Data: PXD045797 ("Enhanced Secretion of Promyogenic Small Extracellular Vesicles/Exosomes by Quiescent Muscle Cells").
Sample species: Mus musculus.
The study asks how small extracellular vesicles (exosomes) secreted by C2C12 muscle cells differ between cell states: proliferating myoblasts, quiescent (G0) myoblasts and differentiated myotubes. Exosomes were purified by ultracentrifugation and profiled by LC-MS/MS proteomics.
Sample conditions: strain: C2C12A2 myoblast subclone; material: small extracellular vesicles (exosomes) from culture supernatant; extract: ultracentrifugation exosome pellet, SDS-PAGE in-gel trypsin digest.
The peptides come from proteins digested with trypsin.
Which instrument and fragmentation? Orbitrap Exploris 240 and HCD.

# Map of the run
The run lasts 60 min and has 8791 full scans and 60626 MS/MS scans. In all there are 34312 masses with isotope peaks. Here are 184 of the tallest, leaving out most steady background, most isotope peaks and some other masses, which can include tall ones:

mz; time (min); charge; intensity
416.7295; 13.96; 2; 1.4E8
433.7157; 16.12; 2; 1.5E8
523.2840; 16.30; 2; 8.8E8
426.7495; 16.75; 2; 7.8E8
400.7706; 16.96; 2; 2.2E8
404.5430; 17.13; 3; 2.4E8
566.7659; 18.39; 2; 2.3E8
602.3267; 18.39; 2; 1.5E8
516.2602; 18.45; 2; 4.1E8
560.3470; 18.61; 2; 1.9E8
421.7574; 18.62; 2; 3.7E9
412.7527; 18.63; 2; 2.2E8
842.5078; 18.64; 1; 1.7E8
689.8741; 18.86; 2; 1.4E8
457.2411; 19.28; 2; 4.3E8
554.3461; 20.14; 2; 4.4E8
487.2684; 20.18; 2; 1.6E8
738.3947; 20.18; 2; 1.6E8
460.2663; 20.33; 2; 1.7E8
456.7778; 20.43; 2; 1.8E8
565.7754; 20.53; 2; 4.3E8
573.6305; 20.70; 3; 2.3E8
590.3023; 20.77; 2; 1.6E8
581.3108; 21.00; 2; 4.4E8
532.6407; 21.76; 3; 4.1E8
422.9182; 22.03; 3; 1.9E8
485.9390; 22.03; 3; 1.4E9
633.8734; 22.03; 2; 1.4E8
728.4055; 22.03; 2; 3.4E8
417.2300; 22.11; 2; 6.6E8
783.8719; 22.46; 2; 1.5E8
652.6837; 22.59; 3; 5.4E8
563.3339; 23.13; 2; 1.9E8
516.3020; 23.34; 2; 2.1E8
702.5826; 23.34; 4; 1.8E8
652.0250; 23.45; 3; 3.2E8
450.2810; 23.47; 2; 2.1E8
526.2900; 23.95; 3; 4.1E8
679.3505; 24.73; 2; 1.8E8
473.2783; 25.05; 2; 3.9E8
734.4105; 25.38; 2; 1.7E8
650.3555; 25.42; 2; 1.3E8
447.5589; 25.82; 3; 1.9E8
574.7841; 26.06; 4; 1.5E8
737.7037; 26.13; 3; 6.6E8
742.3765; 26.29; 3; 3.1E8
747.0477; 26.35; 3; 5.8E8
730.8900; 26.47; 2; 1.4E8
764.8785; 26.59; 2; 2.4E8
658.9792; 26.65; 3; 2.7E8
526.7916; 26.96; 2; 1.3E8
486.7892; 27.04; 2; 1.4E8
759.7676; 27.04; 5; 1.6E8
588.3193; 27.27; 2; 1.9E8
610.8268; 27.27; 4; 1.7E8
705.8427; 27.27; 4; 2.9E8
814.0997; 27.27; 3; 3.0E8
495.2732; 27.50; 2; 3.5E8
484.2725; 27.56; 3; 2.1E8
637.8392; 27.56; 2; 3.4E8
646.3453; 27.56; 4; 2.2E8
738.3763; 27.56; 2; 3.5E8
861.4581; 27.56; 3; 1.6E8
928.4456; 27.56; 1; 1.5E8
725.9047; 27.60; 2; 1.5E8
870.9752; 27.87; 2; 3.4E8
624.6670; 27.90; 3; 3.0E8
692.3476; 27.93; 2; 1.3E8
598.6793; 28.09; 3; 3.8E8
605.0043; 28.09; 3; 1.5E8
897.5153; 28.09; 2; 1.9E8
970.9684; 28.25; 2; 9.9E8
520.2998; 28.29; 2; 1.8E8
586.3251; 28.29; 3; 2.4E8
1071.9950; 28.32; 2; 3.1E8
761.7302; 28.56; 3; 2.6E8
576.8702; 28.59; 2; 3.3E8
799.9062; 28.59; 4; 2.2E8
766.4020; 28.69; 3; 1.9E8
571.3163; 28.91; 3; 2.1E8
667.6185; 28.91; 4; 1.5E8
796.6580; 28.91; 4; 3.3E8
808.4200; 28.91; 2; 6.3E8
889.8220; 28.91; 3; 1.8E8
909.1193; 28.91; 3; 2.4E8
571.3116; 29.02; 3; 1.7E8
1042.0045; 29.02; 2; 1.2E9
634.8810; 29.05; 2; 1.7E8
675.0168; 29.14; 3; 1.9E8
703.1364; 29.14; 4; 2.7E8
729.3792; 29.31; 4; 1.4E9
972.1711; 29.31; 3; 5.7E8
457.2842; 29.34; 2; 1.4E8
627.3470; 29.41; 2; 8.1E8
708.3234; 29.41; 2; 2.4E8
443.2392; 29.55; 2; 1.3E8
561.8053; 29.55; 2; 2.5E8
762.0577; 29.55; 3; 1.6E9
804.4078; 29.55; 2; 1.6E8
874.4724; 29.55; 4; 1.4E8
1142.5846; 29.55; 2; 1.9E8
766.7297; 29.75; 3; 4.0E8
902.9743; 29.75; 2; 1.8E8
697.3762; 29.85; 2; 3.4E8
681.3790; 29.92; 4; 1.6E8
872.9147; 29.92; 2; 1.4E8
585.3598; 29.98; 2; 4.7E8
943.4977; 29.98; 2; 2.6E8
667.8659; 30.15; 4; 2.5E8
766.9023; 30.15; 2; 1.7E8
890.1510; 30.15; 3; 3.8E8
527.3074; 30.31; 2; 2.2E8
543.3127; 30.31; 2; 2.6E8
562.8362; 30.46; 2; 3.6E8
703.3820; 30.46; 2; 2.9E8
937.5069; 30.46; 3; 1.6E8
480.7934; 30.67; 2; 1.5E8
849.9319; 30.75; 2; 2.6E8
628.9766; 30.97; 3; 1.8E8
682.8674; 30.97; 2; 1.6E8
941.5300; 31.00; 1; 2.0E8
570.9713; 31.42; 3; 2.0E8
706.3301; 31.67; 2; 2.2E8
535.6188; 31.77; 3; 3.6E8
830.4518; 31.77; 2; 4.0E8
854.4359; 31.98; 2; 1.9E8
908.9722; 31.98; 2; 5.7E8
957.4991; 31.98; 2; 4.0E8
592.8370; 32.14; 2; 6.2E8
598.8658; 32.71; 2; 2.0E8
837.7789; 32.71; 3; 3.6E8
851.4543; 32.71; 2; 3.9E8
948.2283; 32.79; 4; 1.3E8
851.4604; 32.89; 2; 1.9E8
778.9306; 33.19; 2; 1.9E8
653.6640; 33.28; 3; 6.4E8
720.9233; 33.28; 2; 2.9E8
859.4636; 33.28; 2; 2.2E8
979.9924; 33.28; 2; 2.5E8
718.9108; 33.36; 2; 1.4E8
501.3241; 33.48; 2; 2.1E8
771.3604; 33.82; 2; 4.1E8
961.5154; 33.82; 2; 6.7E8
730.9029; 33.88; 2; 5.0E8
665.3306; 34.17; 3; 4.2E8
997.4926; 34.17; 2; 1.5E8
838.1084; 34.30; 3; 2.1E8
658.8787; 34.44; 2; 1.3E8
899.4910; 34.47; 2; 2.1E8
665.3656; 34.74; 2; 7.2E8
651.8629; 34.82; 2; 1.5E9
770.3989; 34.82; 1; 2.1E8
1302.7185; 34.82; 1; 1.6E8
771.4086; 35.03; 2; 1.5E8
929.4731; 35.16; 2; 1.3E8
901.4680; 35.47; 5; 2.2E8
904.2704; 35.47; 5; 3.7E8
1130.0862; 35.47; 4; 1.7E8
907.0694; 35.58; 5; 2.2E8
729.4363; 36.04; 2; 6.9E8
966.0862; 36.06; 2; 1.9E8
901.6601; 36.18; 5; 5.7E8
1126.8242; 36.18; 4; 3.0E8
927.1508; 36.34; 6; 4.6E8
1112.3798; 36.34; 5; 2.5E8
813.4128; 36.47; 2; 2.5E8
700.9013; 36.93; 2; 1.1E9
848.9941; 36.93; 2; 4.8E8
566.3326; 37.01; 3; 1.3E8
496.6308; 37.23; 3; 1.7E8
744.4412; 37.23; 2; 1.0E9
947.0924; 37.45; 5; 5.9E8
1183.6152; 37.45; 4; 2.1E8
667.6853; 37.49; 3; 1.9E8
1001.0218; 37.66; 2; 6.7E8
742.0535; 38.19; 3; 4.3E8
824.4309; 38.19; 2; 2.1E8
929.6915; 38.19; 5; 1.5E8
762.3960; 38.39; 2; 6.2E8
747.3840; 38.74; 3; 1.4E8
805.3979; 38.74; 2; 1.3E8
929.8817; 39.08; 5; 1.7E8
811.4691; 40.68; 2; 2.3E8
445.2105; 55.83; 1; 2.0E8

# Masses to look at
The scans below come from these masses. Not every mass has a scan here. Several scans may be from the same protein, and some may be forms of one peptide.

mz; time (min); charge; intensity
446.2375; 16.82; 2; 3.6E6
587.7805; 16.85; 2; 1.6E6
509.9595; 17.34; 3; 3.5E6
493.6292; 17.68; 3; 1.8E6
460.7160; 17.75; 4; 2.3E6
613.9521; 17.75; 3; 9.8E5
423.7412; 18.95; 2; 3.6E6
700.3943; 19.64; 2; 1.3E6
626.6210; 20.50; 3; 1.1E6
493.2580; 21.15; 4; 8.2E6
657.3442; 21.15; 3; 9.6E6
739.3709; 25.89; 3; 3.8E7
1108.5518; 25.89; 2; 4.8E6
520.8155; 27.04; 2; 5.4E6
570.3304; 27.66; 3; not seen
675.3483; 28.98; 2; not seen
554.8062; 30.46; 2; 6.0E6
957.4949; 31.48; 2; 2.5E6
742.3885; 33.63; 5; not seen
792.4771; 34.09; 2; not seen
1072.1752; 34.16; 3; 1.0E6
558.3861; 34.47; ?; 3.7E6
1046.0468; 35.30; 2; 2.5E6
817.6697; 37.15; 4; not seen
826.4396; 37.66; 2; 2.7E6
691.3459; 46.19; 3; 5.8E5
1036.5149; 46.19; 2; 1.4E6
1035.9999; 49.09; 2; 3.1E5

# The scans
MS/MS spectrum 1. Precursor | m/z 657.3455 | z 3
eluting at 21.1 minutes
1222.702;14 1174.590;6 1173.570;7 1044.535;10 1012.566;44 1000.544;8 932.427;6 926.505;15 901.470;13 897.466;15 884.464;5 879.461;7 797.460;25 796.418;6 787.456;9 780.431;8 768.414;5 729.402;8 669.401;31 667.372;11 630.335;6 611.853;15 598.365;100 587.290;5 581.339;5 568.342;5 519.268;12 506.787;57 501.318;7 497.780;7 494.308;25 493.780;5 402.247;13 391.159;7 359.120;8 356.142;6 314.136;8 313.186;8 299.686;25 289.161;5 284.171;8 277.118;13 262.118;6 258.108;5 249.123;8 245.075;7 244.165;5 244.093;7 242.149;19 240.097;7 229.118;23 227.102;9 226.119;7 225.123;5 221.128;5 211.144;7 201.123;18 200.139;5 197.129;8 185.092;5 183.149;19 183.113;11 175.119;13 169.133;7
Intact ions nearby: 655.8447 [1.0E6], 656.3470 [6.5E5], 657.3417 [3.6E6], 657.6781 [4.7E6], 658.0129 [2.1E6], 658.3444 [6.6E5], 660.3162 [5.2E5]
Labelled peaks:
- 201.123: a2
- 229.118: b2
- 284.171: y2
- 359.120: int. DEN
- 391.159: int. ENF
- 494.308: y4
- 506.787: y9++
- 519.268: int. PQGHV
- 611.853: y11++
- 630.335: int. PIPQGH
- 667.372: y12-H2O++
- 787.456: y7
- 1012.566: y9
- 1222.702: y11
Sequences that fit:
* LDENFEPIPQGHVPLHK | high

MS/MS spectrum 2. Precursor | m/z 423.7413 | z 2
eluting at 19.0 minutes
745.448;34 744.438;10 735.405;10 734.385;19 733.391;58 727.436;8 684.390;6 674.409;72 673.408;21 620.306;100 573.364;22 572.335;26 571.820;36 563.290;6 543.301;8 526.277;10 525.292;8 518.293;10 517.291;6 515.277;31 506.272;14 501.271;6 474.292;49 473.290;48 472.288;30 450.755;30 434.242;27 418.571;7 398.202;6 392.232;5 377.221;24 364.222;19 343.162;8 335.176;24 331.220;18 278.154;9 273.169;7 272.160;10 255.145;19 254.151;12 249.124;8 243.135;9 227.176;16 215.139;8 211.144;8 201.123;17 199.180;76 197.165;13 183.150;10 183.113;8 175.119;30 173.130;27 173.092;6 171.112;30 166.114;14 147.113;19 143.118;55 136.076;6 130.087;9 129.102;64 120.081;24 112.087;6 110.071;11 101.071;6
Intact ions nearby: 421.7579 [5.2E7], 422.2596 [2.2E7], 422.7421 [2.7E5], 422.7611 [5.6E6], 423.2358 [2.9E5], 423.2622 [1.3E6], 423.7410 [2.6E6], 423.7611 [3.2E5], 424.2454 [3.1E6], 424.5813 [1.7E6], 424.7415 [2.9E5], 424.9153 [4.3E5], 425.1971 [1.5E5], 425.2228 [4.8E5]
Labelled peaks:
- 129.102: y1-H2O
- 130.087: y1-NH3
- 147.113: y1
- 199.180: a2
- 227.176: b2
- 278.154: y2
- 335.176: y3
- 343.162: int. GEVG
- 434.242: y4
- 563.290: y5
- 620.306: y6
- 733.391: y7
Sequences that fit:
* ILGEVGMK | very high

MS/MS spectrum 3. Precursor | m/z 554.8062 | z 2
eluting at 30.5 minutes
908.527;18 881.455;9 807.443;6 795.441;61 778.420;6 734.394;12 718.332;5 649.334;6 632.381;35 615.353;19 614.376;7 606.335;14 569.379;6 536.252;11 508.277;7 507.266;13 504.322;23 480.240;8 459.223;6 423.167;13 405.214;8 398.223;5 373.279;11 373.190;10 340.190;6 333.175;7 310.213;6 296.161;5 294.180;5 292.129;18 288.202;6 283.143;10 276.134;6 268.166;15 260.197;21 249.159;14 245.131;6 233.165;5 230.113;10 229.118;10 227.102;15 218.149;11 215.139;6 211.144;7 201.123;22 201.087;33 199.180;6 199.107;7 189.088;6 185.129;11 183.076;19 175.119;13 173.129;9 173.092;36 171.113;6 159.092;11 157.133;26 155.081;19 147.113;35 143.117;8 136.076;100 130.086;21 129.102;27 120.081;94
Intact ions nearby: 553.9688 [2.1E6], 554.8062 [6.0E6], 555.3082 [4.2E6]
Labelled peaks:
- 129.102: y1-H2O
- 130.086: y1-NH3
- 136.076: imm Y
- 147.113: y1
- 157.133: int. AL-CO
- 173.092: a2
- 183.076: b2-H2O
- 185.129: int. AL
- 201.087: b2
- 245.131: int. ML
- 260.197: y2
- 292.129: int. YQ
- 296.161: b3-H2O
- 373.190: int. QML
- 373.279: y3
- 398.223: y6++
- 405.214: int. LYQ
- 423.167: int. YQM
- 459.223: b4-H2O
- 504.322: y4
- 536.252: int. LYQM
- 615.353: y5-NH3
- 632.381: y5
- 778.420: y6-NH3
- 795.441: y6
- 908.527: y7
Sequences that fit:
* EALYQMLLK | very high

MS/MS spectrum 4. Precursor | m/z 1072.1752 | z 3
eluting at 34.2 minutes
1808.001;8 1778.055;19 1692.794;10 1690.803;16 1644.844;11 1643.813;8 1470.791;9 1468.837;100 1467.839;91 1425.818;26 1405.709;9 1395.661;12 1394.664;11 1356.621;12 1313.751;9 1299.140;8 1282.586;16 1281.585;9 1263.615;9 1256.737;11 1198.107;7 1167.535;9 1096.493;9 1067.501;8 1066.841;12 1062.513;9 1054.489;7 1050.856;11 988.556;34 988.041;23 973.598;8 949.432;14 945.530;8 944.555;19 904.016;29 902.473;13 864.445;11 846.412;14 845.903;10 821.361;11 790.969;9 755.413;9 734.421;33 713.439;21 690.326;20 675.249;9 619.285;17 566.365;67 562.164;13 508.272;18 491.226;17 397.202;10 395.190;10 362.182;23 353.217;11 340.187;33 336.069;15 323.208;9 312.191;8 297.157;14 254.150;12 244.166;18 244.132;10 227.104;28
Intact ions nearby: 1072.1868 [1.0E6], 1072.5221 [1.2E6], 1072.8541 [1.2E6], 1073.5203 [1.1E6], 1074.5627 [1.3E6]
Labelled peaks:
- 362.182: b3
- 491.226: b4
- 619.285: b5
- 690.326: b6
- 821.361: b7
- 845.903: y15-NH3++
- 846.412: y15-NH3++ 13C
- 949.432: b8
- 1050.856: prec-CH4SO+++
- 1096.493: b9
- 1281.585: b11
- 1356.621: y12
- 1394.664: b12
- 1395.661: b12 13C
- 1405.709: y13-CH4SO
- 1643.813: y15-CH4SO
- 1690.803: y15-NH3
Sequences that fit:
* [Gln->pyro-Glu]-QLHEQAMQFGQLLTHLDTTQQM[Oxidation]MASSLK | low
* [Gln->pyro-Glu]-QLHEQAMQFGQLLTHLDTTQQMM[Oxidation]ASSLK | low
The peaks do not settle the modification site.

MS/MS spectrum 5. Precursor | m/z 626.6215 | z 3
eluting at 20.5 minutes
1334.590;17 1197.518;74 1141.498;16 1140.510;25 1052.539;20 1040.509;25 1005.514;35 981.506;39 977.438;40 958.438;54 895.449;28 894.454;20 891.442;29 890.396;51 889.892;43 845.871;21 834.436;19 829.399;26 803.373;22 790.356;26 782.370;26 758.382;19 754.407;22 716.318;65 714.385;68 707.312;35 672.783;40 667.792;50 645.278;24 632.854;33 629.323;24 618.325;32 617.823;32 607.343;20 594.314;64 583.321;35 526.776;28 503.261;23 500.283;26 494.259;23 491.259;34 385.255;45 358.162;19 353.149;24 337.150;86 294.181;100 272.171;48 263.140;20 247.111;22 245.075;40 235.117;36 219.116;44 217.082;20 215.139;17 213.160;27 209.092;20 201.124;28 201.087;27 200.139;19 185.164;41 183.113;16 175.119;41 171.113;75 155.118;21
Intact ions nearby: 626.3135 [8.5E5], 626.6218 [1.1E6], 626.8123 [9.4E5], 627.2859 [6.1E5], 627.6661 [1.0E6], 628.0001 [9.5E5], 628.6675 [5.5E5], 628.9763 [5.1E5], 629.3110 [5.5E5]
Labelled peaks:
- 171.113: b2
- 175.119: y1
- 272.171: y2
- 358.162: int. EDI
- 385.255: y3
- 500.283: y4
- 629.323: y5
- 667.792: y11++
- 707.312: y12-H2O++
- 716.318: y12++
- 803.373: y6
- 889.892: y15++
- 890.396: y7
- 977.438: y8
- 1197.518: y10
- 1334.590: y11
Sequences that fit:
* VAEFPHGYSSC[Propionamide]EDIPR | very high
Likely interfering peptide: M[Oxidation]VNHFIAEFK (2+), giving b2 247.111, y2 294.181, y4 494.259, y5 607.343, b5 645.278, b7 829.399, b8 958.438, y8 1005.514

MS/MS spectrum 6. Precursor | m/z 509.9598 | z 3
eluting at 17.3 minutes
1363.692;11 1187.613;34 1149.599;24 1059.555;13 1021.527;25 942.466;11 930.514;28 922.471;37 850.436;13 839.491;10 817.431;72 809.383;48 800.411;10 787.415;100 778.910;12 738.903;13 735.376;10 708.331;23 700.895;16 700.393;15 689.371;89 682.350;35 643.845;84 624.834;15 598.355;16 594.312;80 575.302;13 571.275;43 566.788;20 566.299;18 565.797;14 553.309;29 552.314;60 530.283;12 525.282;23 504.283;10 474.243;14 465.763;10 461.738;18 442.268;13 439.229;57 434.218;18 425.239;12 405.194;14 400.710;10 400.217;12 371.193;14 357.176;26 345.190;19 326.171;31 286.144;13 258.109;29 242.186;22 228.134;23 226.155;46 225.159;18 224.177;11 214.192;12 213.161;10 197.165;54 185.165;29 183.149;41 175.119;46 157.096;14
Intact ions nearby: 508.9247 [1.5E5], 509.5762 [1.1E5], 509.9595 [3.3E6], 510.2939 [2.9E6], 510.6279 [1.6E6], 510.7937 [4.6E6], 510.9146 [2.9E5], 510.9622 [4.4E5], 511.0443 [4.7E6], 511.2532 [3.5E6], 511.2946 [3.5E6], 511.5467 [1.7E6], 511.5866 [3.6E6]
Labelled peaks:
- 157.096: int. VG
- 175.119: y1
- 185.165: int. IV-CO
- 213.161: int. IV
- 214.192: a2
- 224.177: b2-H2O
- 225.159: b2-NH3
- 226.155: b5-H2O++
- 228.134: int. VGA
- 242.186: b2
- 258.109: int. GAE
- 345.190: y5++
- 357.176: int. VGAE
- 371.193: int. EIQ
- 400.217: y6-H2O++
- 400.710: y6-NH3++
- 439.229: y3
- 465.763: y7++
- 504.283: prec-NH3+++
- 530.283: y8++
- 552.314: y4
- 565.797: y9++
- 566.299: y9++ 13C
- 594.312: y10++
- 598.355: b6
- 643.845: y11++
- 689.371: y5
- 700.393: y12++
- 700.895: y12++ 13C
- 800.411: y6-NH3
- 817.431: y6
- 839.491: b8
- 930.514: y7
- 1059.555: y8
- 1187.613: y10
Sequences that fit:
* KIVGAEIQHITYR | very high

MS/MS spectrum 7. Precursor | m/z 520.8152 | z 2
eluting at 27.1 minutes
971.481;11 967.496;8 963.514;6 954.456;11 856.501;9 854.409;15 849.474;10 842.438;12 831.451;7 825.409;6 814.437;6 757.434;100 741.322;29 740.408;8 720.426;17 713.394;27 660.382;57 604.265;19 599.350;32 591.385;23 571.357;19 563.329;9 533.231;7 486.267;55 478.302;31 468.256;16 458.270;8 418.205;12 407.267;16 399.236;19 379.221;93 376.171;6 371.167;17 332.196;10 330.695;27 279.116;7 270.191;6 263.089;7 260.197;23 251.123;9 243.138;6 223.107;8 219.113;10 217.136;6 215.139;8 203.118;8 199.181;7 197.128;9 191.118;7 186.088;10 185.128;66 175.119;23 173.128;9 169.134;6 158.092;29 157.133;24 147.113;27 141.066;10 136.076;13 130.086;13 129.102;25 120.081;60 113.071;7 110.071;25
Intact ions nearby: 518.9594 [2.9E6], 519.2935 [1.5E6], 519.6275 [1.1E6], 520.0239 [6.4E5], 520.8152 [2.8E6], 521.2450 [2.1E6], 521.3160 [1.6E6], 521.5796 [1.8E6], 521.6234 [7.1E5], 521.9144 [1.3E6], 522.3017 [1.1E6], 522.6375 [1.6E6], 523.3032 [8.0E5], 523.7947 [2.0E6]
Labelled peaks:
- 120.081: imm F
- 157.133: a2
- 158.092: y1-NH3
- 169.134: int. VP-CO
- 175.119: y1
- 185.128: b2
- 197.128: int. VP
- 330.695: y5++
- 379.221: y6++
- 399.236: y3-NH3
- 478.302: b5
- 563.329: y4
- 660.382: y5
- 740.408: y6-NH3
- 757.434: y6
- 856.501: y7
Sequences that fit:
* LAVPPFIQR | very high
Likely interfering peptide: RIESLNEEIAFLK (3+), giving y1 147.113, y2 260.197, b2 270.191, y3 407.267, b4 486.267, y5 591.385, b5 599.350, b6 713.394, y6 720.426, b7 842.438, y7 849.474, y8 963.514, b8 971.481

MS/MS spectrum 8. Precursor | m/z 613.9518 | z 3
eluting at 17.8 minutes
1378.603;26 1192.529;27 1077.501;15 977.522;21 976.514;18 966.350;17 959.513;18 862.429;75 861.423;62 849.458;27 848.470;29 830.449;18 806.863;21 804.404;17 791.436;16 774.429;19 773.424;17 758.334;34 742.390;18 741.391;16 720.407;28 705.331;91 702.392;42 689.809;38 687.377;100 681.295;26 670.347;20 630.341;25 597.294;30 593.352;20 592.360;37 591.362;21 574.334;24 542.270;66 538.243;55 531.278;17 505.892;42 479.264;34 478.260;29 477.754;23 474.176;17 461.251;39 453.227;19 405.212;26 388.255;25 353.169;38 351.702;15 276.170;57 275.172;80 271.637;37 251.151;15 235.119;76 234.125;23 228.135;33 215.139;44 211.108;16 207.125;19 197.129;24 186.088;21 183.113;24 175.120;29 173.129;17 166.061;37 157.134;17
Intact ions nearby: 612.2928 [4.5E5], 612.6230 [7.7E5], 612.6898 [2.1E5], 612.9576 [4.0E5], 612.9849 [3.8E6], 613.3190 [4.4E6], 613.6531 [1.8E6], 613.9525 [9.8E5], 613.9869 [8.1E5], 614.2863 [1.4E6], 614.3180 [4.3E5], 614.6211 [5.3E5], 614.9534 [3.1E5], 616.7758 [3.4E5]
Labelled peaks:
- 175.120: y1
- 211.108: b2-NH3
- 228.135: b2
- 271.637: y4++
- 276.170: y2
- 353.169: y5++
- 405.212: y3
- 453.227: y7++
- 505.892: y12+++
- 538.243: y13+++
- 542.270: y4
- 681.295: y11-NH3++
- 689.809: y11++
- 705.331: y5
- 758.334: y12++
- 804.404: y6
- 806.863: y13++
- 1077.501: y9
- 1192.529: y10
- 1378.603: y11
Sequences that fit:
* LNPHWDGDTVYHETR | very high
Likely interfering peptide: EIVHIQAGQC[Propionamide]GNQIGAK (3+), giving y3 275.172, y4 388.255, b4 479.264, y7 687.377, b6 720.407, b8 848.470, y8 861.423

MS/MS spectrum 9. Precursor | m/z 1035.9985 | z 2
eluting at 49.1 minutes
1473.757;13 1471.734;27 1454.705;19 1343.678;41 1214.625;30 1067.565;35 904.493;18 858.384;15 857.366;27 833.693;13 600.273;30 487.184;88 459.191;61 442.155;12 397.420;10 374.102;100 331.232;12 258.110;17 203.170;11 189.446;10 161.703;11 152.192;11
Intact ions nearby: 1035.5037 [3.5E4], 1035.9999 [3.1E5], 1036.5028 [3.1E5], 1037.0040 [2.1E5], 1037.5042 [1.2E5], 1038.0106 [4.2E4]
Labelled peaks:
- 258.110: int. QE
- 331.232: y3
- 374.102: b3
- 459.191: a4
- 487.184: b4
- 600.273: b5
- 857.366: b7
- 904.493: y8
- 1067.565: y9
- 1214.625: y10
- 1343.678: y11
- 1454.705: y12-NH3
- 1471.734: y12
Sequences that fit:
* [Gln->pyro-Glu]-QM[Oxidation]DLLQEFYETTLEALK | very high

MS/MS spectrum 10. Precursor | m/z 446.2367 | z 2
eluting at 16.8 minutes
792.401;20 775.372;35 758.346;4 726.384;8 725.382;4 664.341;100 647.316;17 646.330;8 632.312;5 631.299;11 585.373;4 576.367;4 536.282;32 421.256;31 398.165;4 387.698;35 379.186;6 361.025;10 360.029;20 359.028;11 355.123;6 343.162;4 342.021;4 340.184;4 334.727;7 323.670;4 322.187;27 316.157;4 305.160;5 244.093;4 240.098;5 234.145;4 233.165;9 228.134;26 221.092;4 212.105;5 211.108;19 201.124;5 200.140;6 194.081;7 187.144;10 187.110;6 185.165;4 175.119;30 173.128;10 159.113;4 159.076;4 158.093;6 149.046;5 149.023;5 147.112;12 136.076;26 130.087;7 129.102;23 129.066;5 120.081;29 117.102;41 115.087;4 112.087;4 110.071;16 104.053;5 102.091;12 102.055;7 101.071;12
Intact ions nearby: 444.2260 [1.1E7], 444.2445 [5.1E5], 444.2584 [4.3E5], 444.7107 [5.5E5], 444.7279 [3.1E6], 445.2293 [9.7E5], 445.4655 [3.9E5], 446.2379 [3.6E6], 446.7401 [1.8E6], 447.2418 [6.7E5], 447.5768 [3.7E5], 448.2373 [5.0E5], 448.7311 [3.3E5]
Labelled peaks:
- 101.071: imm Q
- 112.087: imm R-NH3
- 120.081: imm F
- 158.093: y1-NH3
- 175.119: y1
- 200.140: a2
- 211.108: b2-NH3
- 228.134: b2
- 244.093: int. QD
- 305.160: y2-NH3
- 322.187: y2
- 323.670: y5-H2O++
- 343.162: int. QDV
- 387.698: y6-H2O++
- 421.256: y3
- 536.282: y4
- 646.330: y5-H2O
- 647.316: y5-NH3
- 664.341: y5
- 775.372: y6-NH3
- 792.401: y6
Sequences that fit:
* VQQDVFR | very high

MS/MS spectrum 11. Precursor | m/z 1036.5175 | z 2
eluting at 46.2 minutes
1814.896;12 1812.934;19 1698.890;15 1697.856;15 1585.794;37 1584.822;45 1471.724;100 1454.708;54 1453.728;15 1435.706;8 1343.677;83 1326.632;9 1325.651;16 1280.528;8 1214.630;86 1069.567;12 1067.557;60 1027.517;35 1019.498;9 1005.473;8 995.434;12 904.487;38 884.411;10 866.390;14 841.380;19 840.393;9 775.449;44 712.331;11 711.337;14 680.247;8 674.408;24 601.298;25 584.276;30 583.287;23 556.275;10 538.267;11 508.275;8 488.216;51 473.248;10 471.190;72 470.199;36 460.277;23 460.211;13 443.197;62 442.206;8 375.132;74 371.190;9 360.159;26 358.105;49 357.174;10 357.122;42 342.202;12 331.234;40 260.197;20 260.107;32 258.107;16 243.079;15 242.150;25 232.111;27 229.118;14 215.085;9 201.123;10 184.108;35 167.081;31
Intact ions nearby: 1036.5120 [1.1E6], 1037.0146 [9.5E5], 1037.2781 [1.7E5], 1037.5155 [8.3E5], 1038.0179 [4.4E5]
Compared with scan 9, this peptide measures about 1.04 Da heavier. Recurring here: that scan's y3, y8, y9, y10, y11 and y12. Moved by the same mass: scan 9's b3 to 375.132, b4 to 488.216, b5 to 601.298.
Labelled peaks:
- 201.123: int. DL-CO
- 229.118: int. DL
- 232.111: a2
- 242.150: int. LQ
- 243.079: b2-NH3
- 258.107: int. QE
- 260.107: b2
- 260.197: y2
- 331.234: y3
- 342.202: int. DLL
- 357.122: b3-H2O
- 358.105: b3-NH3
- 360.159: int. MDL
- 371.190: int. LQE
- 375.132: b3
- 460.277: y4
- 470.199: b4-H2O
- 471.190: b4-NH3
- 488.216: b4
- 583.287: b5-H2O
- 584.276: b5-NH3
- 601.298: b5
- 674.408: y6
- 711.337: b6-H2O
- 712.331: b6-NH3
- 775.449: y7
- 840.393: b7-H2O
- 841.380: b7-NH3
- 904.487: y8
- 1005.473: b8
- 1027.517: prec-H2O++
- 1067.557: y9
- 1214.630: y10
- 1280.528: b10-NH3
- 1325.651: y11-H2O
- 1326.632: y11-NH3
- 1343.677: y11
- 1453.728: y12-H2O
- 1454.708: y12-NH3
- 1471.724: y12
- 1584.822: y13
- 1812.934: y15
Sequences that fit:
* QMDLLQEFYETTLEALK | very high

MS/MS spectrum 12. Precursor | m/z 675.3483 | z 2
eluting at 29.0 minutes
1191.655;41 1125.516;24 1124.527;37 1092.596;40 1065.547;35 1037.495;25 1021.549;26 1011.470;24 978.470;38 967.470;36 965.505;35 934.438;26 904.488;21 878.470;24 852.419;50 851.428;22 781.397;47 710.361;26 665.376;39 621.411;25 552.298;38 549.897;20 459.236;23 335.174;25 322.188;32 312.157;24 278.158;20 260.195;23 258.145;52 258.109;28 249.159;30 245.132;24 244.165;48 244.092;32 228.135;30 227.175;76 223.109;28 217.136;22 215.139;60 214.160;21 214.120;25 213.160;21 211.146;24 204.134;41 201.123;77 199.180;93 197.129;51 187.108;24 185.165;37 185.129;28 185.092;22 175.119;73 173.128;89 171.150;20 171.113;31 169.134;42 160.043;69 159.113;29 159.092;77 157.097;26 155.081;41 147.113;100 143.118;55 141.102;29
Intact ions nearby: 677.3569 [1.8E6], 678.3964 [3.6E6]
Labelled peaks:
- 147.113: y1
- 258.109: b3
- 260.195: y2
- 552.298: y4
- 665.376: y5
- 1021.549: y8
- 1092.596: y9
Sequences that fit:
* GAEADQIIEYLK | moderate

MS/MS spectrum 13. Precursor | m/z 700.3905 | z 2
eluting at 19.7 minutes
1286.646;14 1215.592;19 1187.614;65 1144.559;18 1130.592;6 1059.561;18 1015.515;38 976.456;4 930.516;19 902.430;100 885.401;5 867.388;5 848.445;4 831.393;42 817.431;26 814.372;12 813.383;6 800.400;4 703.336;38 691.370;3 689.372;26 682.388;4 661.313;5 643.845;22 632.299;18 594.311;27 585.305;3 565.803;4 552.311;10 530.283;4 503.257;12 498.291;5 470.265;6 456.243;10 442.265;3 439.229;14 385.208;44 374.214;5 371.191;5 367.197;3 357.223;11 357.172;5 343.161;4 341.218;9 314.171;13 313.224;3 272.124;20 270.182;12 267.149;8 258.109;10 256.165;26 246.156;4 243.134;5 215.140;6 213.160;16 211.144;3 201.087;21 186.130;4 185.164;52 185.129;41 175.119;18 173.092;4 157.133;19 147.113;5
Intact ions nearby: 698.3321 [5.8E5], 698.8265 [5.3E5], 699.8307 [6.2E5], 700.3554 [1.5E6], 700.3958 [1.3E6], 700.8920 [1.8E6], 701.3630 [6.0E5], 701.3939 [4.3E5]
Relative to scan 6, this peptide measures about 128.09 Da lighter. The peaks in common include scan 6's y6, y7, y8, y8++, y9++, y10, y10++ and y11++. Moved by the same mass: that scan's b6 to 470.265 (b5 here).
Labelled peaks:
- 175.119: y1
- 185.164: a2
- 213.160: b2
- 258.109: int. GAE
- 270.182: b3
- 313.224: a4
- 314.171: int. AEI
- 341.218: b4
- 371.191: int. EIQ
- 439.229: y3
- 442.265: a5
- 470.265: b5
- 530.283: y8++
- 552.311: y4
- 565.803: y9++
- 585.305: y10-H2O++
- 594.311: y10++
- 643.845: y11++
- 689.372: y5
- 800.400: y6-NH3
- 817.431: y6
- 930.516: y7
- 1059.561: y8
- 1130.592: y9
- 1187.614: y10
Sequences that fit:
* IVGAEIQHITYR | very high
Likely interfering peptide: IAAEIAQAEEQAR (2+), giving b2 185.129, y2 246.156, b3 256.165, y3 374.214, b4 385.208, b5 498.291, y4 503.257, y5 632.299, y6 703.336, y7 831.393, y8 902.430, y9 1015.515, y10 1144.559, y11 1215.592

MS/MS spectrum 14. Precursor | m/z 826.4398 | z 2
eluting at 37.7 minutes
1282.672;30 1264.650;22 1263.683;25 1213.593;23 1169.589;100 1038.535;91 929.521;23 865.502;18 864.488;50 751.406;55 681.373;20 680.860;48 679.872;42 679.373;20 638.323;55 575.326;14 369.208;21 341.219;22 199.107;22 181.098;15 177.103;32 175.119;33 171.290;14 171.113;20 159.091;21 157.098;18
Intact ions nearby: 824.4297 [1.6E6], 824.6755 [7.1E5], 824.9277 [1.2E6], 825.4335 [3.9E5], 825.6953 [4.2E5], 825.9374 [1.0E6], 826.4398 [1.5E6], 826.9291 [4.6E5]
Labelled peaks:
- 171.113: b2
- 175.119: y1
- 181.098: int. PT-H2O
- 199.107: int. PT
- 341.219: a4
- 369.208: b4
- 638.323: y5
- 751.406: y6
- 864.488: y7
- 1038.535: y8
- 1169.589: y9
- 1264.650: y10-H2O
- 1282.672: y10
Sequences that fit:
* LGPTLMC[Propionamide]LLSTQFR with an M+1 precursor | very high

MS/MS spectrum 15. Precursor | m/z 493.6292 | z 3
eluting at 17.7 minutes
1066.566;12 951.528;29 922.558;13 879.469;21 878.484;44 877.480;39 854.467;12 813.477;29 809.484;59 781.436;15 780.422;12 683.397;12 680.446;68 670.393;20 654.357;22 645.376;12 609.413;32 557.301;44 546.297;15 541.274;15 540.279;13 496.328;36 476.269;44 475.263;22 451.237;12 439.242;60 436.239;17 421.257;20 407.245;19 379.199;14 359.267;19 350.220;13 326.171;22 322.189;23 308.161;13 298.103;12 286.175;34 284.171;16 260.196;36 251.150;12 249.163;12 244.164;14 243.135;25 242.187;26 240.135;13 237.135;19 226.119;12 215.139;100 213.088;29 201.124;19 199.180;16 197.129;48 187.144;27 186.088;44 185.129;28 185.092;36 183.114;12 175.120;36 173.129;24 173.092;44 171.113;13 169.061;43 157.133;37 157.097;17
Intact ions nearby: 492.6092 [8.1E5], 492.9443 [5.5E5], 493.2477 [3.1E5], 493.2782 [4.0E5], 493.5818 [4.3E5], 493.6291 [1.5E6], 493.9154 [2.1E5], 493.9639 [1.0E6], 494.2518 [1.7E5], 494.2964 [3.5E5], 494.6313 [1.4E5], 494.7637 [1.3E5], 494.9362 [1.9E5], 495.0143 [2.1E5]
Labelled peaks:
- 242.187: b2
- 260.196: y2
- 322.189: int. AIH
- 350.220: int. IHV
- 359.267: y3
- 421.257: int. AIHV
- 496.328: y4
- 540.279: b6-NH3
- 557.301: b6
- 609.413: y5
- 670.393: b7
- 680.446: y6
- 683.397: y13++
- 781.436: b8-H2O
- 809.484: y7
- 922.558: y8
Sequences that fit:
* LKGSGNLEAIHVIK | very high

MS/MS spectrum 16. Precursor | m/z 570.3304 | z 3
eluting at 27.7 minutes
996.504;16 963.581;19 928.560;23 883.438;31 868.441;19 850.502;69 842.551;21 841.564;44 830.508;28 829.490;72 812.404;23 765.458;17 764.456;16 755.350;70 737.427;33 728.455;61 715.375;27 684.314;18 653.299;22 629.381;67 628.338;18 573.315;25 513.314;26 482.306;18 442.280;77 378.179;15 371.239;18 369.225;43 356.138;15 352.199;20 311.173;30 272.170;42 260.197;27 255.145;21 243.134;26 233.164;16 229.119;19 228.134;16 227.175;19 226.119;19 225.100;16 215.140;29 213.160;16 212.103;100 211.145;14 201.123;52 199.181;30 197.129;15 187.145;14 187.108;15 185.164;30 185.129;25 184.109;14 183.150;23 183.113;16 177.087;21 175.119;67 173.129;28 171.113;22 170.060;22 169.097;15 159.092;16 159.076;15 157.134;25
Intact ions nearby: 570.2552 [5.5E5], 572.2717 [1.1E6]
Labelled peaks:
- 187.145: y3++
- 225.100: b2
- 260.197: y2
- 356.138: b3
- 378.179: b7++
- 684.314: b6
- 755.350: b7
- 841.564: y7
- 868.441: b8
Sequences that fit:
* SHMLTNAILVQQIIK | very high

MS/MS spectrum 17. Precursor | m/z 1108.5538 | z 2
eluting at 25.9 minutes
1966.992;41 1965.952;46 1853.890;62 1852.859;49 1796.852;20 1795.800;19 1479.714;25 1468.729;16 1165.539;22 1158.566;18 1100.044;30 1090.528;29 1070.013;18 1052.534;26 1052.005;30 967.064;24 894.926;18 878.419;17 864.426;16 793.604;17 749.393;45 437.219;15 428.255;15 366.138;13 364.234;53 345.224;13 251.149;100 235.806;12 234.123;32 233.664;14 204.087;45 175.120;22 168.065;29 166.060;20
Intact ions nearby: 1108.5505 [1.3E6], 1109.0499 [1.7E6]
Labelled peaks:
- 175.120: y1
- 251.149: b2
- 345.224: y3
- 364.234: b3
- 749.393: y6
- 864.426: y7
- 1052.005: y19++
- 1100.044: prec-NH3++
- 1165.539: y10
- 1479.714: y13
- 1852.859: y17
- 1853.890: b17-H2O
- 1965.952: y18
Sequences that fit:
* LHLGSTQNSLTEADFQELGR | high

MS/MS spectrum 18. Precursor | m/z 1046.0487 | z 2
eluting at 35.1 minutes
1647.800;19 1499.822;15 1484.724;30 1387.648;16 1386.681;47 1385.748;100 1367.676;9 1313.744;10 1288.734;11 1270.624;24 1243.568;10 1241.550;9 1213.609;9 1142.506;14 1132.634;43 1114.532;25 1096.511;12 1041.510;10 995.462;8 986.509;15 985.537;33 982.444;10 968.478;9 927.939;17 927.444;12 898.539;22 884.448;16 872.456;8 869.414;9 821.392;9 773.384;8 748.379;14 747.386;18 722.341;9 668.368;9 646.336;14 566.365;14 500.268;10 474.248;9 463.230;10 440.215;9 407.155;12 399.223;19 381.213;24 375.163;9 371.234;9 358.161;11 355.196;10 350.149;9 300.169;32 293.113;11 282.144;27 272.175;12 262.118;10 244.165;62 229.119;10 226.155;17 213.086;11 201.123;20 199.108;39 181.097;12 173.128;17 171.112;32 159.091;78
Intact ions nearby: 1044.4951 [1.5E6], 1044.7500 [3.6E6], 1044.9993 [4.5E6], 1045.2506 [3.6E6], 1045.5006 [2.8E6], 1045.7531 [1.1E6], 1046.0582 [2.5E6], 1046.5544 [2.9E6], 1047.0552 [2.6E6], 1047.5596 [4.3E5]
Labelled peaks:
- 159.091: imm W
- 272.175: a2
- 300.169: b2
- 371.234: y3-NH3
- 463.230: b3
- 898.539: y8
- 1132.634: y10
- 1288.734: y12
- 1499.822: y14
Sequences that fit:
* LWYENPGVFSPAQLTQLK | low
* LWYENPGVFSPAQLTQIK | low
The I/L forms fit the peaks equally well.
Likely interfering peptide: TPTVTC[Propionamide]VVVDVGHDFPDVQFNWYVDGVETHTATTEPK (4+), giving b2 199.108, y2 244.165, b4 399.223, b5 500.268, y6 646.336, y7 747.386, b7 773.384, b8 872.456, y8 884.448, y10 1114.532, y11 1213.609, y12 1270.624, y14 1484.724

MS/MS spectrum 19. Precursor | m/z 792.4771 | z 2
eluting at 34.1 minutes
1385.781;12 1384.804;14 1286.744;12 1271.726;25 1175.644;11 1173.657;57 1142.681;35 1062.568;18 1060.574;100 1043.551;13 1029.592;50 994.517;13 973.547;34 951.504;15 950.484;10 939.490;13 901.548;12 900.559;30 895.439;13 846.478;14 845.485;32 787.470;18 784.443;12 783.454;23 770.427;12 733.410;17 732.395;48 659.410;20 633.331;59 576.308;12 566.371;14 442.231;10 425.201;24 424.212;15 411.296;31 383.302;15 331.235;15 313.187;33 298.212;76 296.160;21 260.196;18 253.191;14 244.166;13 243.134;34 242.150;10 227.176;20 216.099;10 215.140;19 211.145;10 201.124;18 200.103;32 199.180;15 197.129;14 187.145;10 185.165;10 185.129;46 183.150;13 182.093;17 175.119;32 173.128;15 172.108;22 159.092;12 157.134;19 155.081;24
Labelled peaks:
- 157.134: a2
- 175.119: y1
- 185.129: b2
- 298.212: b3
- 383.302: a4
- 411.296: b4
- 576.308: y5
- 633.331: y6
- 732.395: y7
- 845.485: y8
- 973.547: y9
- 1043.551: y10-NH3
- 1060.574: y10
- 1173.657: y11
- 1286.744: y12
Sequences that fit:
* LALLLSQLVGSQSVR | very high

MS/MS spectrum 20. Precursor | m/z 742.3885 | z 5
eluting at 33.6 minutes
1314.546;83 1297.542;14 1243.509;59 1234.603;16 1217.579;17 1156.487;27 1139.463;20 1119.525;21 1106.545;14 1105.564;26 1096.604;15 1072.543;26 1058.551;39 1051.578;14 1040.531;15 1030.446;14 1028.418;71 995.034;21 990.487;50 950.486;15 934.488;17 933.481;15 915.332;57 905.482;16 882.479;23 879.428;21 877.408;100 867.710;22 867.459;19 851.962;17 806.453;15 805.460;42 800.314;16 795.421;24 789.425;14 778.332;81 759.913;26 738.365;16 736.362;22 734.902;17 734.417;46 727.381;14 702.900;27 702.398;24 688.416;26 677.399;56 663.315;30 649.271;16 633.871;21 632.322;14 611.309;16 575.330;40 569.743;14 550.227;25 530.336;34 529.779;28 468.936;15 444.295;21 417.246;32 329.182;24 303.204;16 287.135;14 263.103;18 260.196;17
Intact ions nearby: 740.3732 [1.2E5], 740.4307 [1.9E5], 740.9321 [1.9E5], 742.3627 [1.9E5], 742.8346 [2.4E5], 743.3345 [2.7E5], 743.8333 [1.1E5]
Labelled peaks:
- 444.295: y4
- 575.330: y5
- 633.871: y12++
- 688.416: y6
- 702.398: y13++
- 702.900: y13++ 13C
- 759.913: y14++
- 789.425: y22+++
- 795.421: y15++
- 851.962: y16++
Sequences that fit:
* NETLDATHLAEFHQIEGVIADHGLTLGHLMGVLR | high

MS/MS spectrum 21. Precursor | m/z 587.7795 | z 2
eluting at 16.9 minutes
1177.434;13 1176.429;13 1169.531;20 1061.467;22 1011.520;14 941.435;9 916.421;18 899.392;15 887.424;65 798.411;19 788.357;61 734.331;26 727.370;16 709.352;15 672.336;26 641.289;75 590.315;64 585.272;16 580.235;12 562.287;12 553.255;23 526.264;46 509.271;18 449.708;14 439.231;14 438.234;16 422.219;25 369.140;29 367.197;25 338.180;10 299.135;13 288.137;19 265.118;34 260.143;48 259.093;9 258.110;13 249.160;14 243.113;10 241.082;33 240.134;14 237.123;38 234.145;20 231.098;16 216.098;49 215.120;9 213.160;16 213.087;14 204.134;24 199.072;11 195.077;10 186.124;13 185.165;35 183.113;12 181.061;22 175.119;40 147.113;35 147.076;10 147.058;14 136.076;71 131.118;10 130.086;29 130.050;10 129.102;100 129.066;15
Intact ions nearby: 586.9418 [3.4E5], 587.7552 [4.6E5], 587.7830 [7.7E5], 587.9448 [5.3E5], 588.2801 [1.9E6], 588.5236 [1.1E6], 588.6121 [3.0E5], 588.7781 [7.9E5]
Labelled peaks:
- 129.102: y1-H2O
- 130.086: y1-NH3
- 136.076: imm Y
- 147.113: y1
- 186.124: y2-H2O
- 204.134: y2
- 260.143: a2
- 288.137: b2
- 367.197: y3
- 438.234: y4
- 509.271: y5
- 672.336: y6
- 887.424: y8
- 1061.467: y9
Sequences that fit:
* LC[Propionamide]SQYAAYGK | high
* IC[Propionamide]SQYAAYGK | very low
The I/L forms fit the peaks equally well.

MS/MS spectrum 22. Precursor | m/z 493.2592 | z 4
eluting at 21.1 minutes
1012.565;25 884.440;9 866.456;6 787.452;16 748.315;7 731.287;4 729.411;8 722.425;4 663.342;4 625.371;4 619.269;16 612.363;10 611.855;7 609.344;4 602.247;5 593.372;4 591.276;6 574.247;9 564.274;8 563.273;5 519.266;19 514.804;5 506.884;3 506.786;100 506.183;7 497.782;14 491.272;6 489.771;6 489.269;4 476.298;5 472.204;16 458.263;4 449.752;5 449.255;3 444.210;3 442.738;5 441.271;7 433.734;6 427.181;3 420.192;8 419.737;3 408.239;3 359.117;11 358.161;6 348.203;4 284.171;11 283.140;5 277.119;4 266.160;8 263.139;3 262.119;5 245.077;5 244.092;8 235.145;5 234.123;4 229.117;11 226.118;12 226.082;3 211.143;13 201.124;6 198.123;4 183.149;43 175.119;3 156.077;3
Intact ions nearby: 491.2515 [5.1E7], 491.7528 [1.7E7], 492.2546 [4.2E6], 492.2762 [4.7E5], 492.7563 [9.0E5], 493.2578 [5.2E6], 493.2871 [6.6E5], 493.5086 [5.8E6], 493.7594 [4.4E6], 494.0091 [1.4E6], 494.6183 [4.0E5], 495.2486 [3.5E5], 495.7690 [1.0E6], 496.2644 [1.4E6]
Same neutral mass as scan 1, in a different charge state and at about the same time. Shared peaks include scan 1's b2, y2, y7, y9, y9++ and y11++.
Labelled peaks:
- 183.149: int. PI-CO
- 198.123: int. PQ-CO
- 201.124: a2
- 211.143: int. PI
- 226.082: int. EN-H2O
- 226.118: int. PQ
- 229.117: b2
- 234.123: int. NF-CO
- 244.092: int. EN
- 245.077: int. DE
- 262.119: int. NF
- 266.160: y2-H2O
- 277.119: int. FE
- 283.140: int. PQG
- 284.171: y2
- 348.203: int. PLH
- 358.161: b3
- 359.117: int. DEN
- 408.239: y11+++
- 444.210: a4
- 449.752: y8-NH3++
- 458.263: y8++
- 472.204: b4
- 476.298: y4-H2O
- 506.183: int. DENF
- 506.786: y9++
- 519.266: int. PQGHV
- 591.276: a5
- 593.372: y5
- 602.247: b5-NH3
- 611.855: y11++
- 619.269: b5
- 731.287: b6-NH3
- 748.315: b6
- 787.452: y7
- 1012.565: y9
Sequences that fit:
* LDENFEPIPQGHVPLHK | very high

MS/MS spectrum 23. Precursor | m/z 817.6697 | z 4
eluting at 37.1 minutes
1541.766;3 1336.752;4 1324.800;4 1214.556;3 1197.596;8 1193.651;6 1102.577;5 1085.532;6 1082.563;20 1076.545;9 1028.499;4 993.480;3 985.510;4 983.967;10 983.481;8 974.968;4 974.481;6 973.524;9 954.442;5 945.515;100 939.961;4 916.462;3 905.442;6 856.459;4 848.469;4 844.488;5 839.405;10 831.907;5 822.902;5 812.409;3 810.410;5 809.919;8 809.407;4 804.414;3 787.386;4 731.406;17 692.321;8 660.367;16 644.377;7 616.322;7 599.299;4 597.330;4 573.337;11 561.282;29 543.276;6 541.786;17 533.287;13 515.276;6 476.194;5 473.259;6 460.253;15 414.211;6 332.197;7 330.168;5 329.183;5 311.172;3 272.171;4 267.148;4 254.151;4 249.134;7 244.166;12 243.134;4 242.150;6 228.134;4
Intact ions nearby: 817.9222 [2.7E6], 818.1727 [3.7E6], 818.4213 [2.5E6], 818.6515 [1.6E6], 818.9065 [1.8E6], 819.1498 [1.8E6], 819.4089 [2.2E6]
Labelled peaks:
- 242.150: b3
- 244.166: y2
- 311.172: b4-H2O
- 329.183: b4
- 541.786: y9++
- 599.299: y10++
- 939.961: y16-NH3++
- 985.510: y8
- 1082.563: y9
- 1197.596: y10
Sequences that fit:
* GLASLEQLYLHFNQIETLDPESFQHLPK | high

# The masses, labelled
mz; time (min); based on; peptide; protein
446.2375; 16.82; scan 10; VQQDVFR; Pxdn
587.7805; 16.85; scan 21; LC[Propionamide]SQYAAYGK; -
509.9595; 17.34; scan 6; KIVGAEIQHITYR; Pxdn
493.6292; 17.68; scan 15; LKGSGNLEAIHVIK; Cct2
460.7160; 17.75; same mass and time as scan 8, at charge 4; LNPHWDGDTVYHETR; Pxdn
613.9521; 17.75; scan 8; LNPHWDGDTVYHETR; Pxdn
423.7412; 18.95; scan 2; ILGEVGMK; Pxdn
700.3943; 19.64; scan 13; IVGAEIQHITYR; Pxdn
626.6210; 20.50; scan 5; VAEFPHGYSSC[Propionamide]EDIPR; Pxdn
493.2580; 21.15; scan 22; LDENFEPIPQGHVPLHK; Pxdn
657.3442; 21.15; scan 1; LDENFEPIPQGHVPLHK; Pxdn
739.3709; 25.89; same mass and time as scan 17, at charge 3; LHLGSTQNSLTEADFQELGR; Vps4b
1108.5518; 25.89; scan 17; LHLGSTQNSLTEADFQELGR; Vps4b
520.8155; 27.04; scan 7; LAVPPFIQR; Pmepa1
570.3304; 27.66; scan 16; SHMLTNAILVQQIIK; Tex10
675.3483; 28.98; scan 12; GAEADQIIEYLK (uncertain); Aimp1, if the peptide is right
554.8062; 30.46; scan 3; EALYQMLLK; Tnfrsf10b
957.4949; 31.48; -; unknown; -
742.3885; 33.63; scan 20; NETLDATHLAEFHQIEGVIADHGLTLGHLMGVLR; Farsa
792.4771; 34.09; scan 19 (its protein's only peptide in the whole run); LALLLSQLVGSQSVR; Nup98 (rests on one peptide)
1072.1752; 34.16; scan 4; [Gln->pyro-Glu]-QLHEQAMQFGQLLTHLDTTQQM[Oxidation]MASSLK (site uncertain); Dctn2
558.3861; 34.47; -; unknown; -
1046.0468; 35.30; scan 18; LWYENPGVFSPAQLTQLK (I or L uncertain); Pxdn
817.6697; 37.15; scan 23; GLASLEQLYLHFNQIETLDPESFQHLPK; Pxdn
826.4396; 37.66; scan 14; LGPTLMC[Propionamide]LLSTQFR with an M+1 precursor; Pxdn
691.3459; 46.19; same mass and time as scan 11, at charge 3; QMDLLQEFYETTLEALK; Cops2
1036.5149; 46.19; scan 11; QMDLLQEFYETTLEALK; Cops2
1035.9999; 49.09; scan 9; [Gln->pyro-Glu]-QM[Oxidation]DLLQEFYETTLEALK; Cops2

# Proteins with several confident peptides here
- Scans 1, 2, 5, 6, 8, 10, 13, 14, 18, 22 and 23: 10 peptides of Peroxidasin homolog (Pxdn, Q3UQ28). These scans cover residues 129-156, 1002-1029, 1035-1042, 1081-1097, 1225-1238, 1246-1263 and 1281-1303 of its 1475 residues.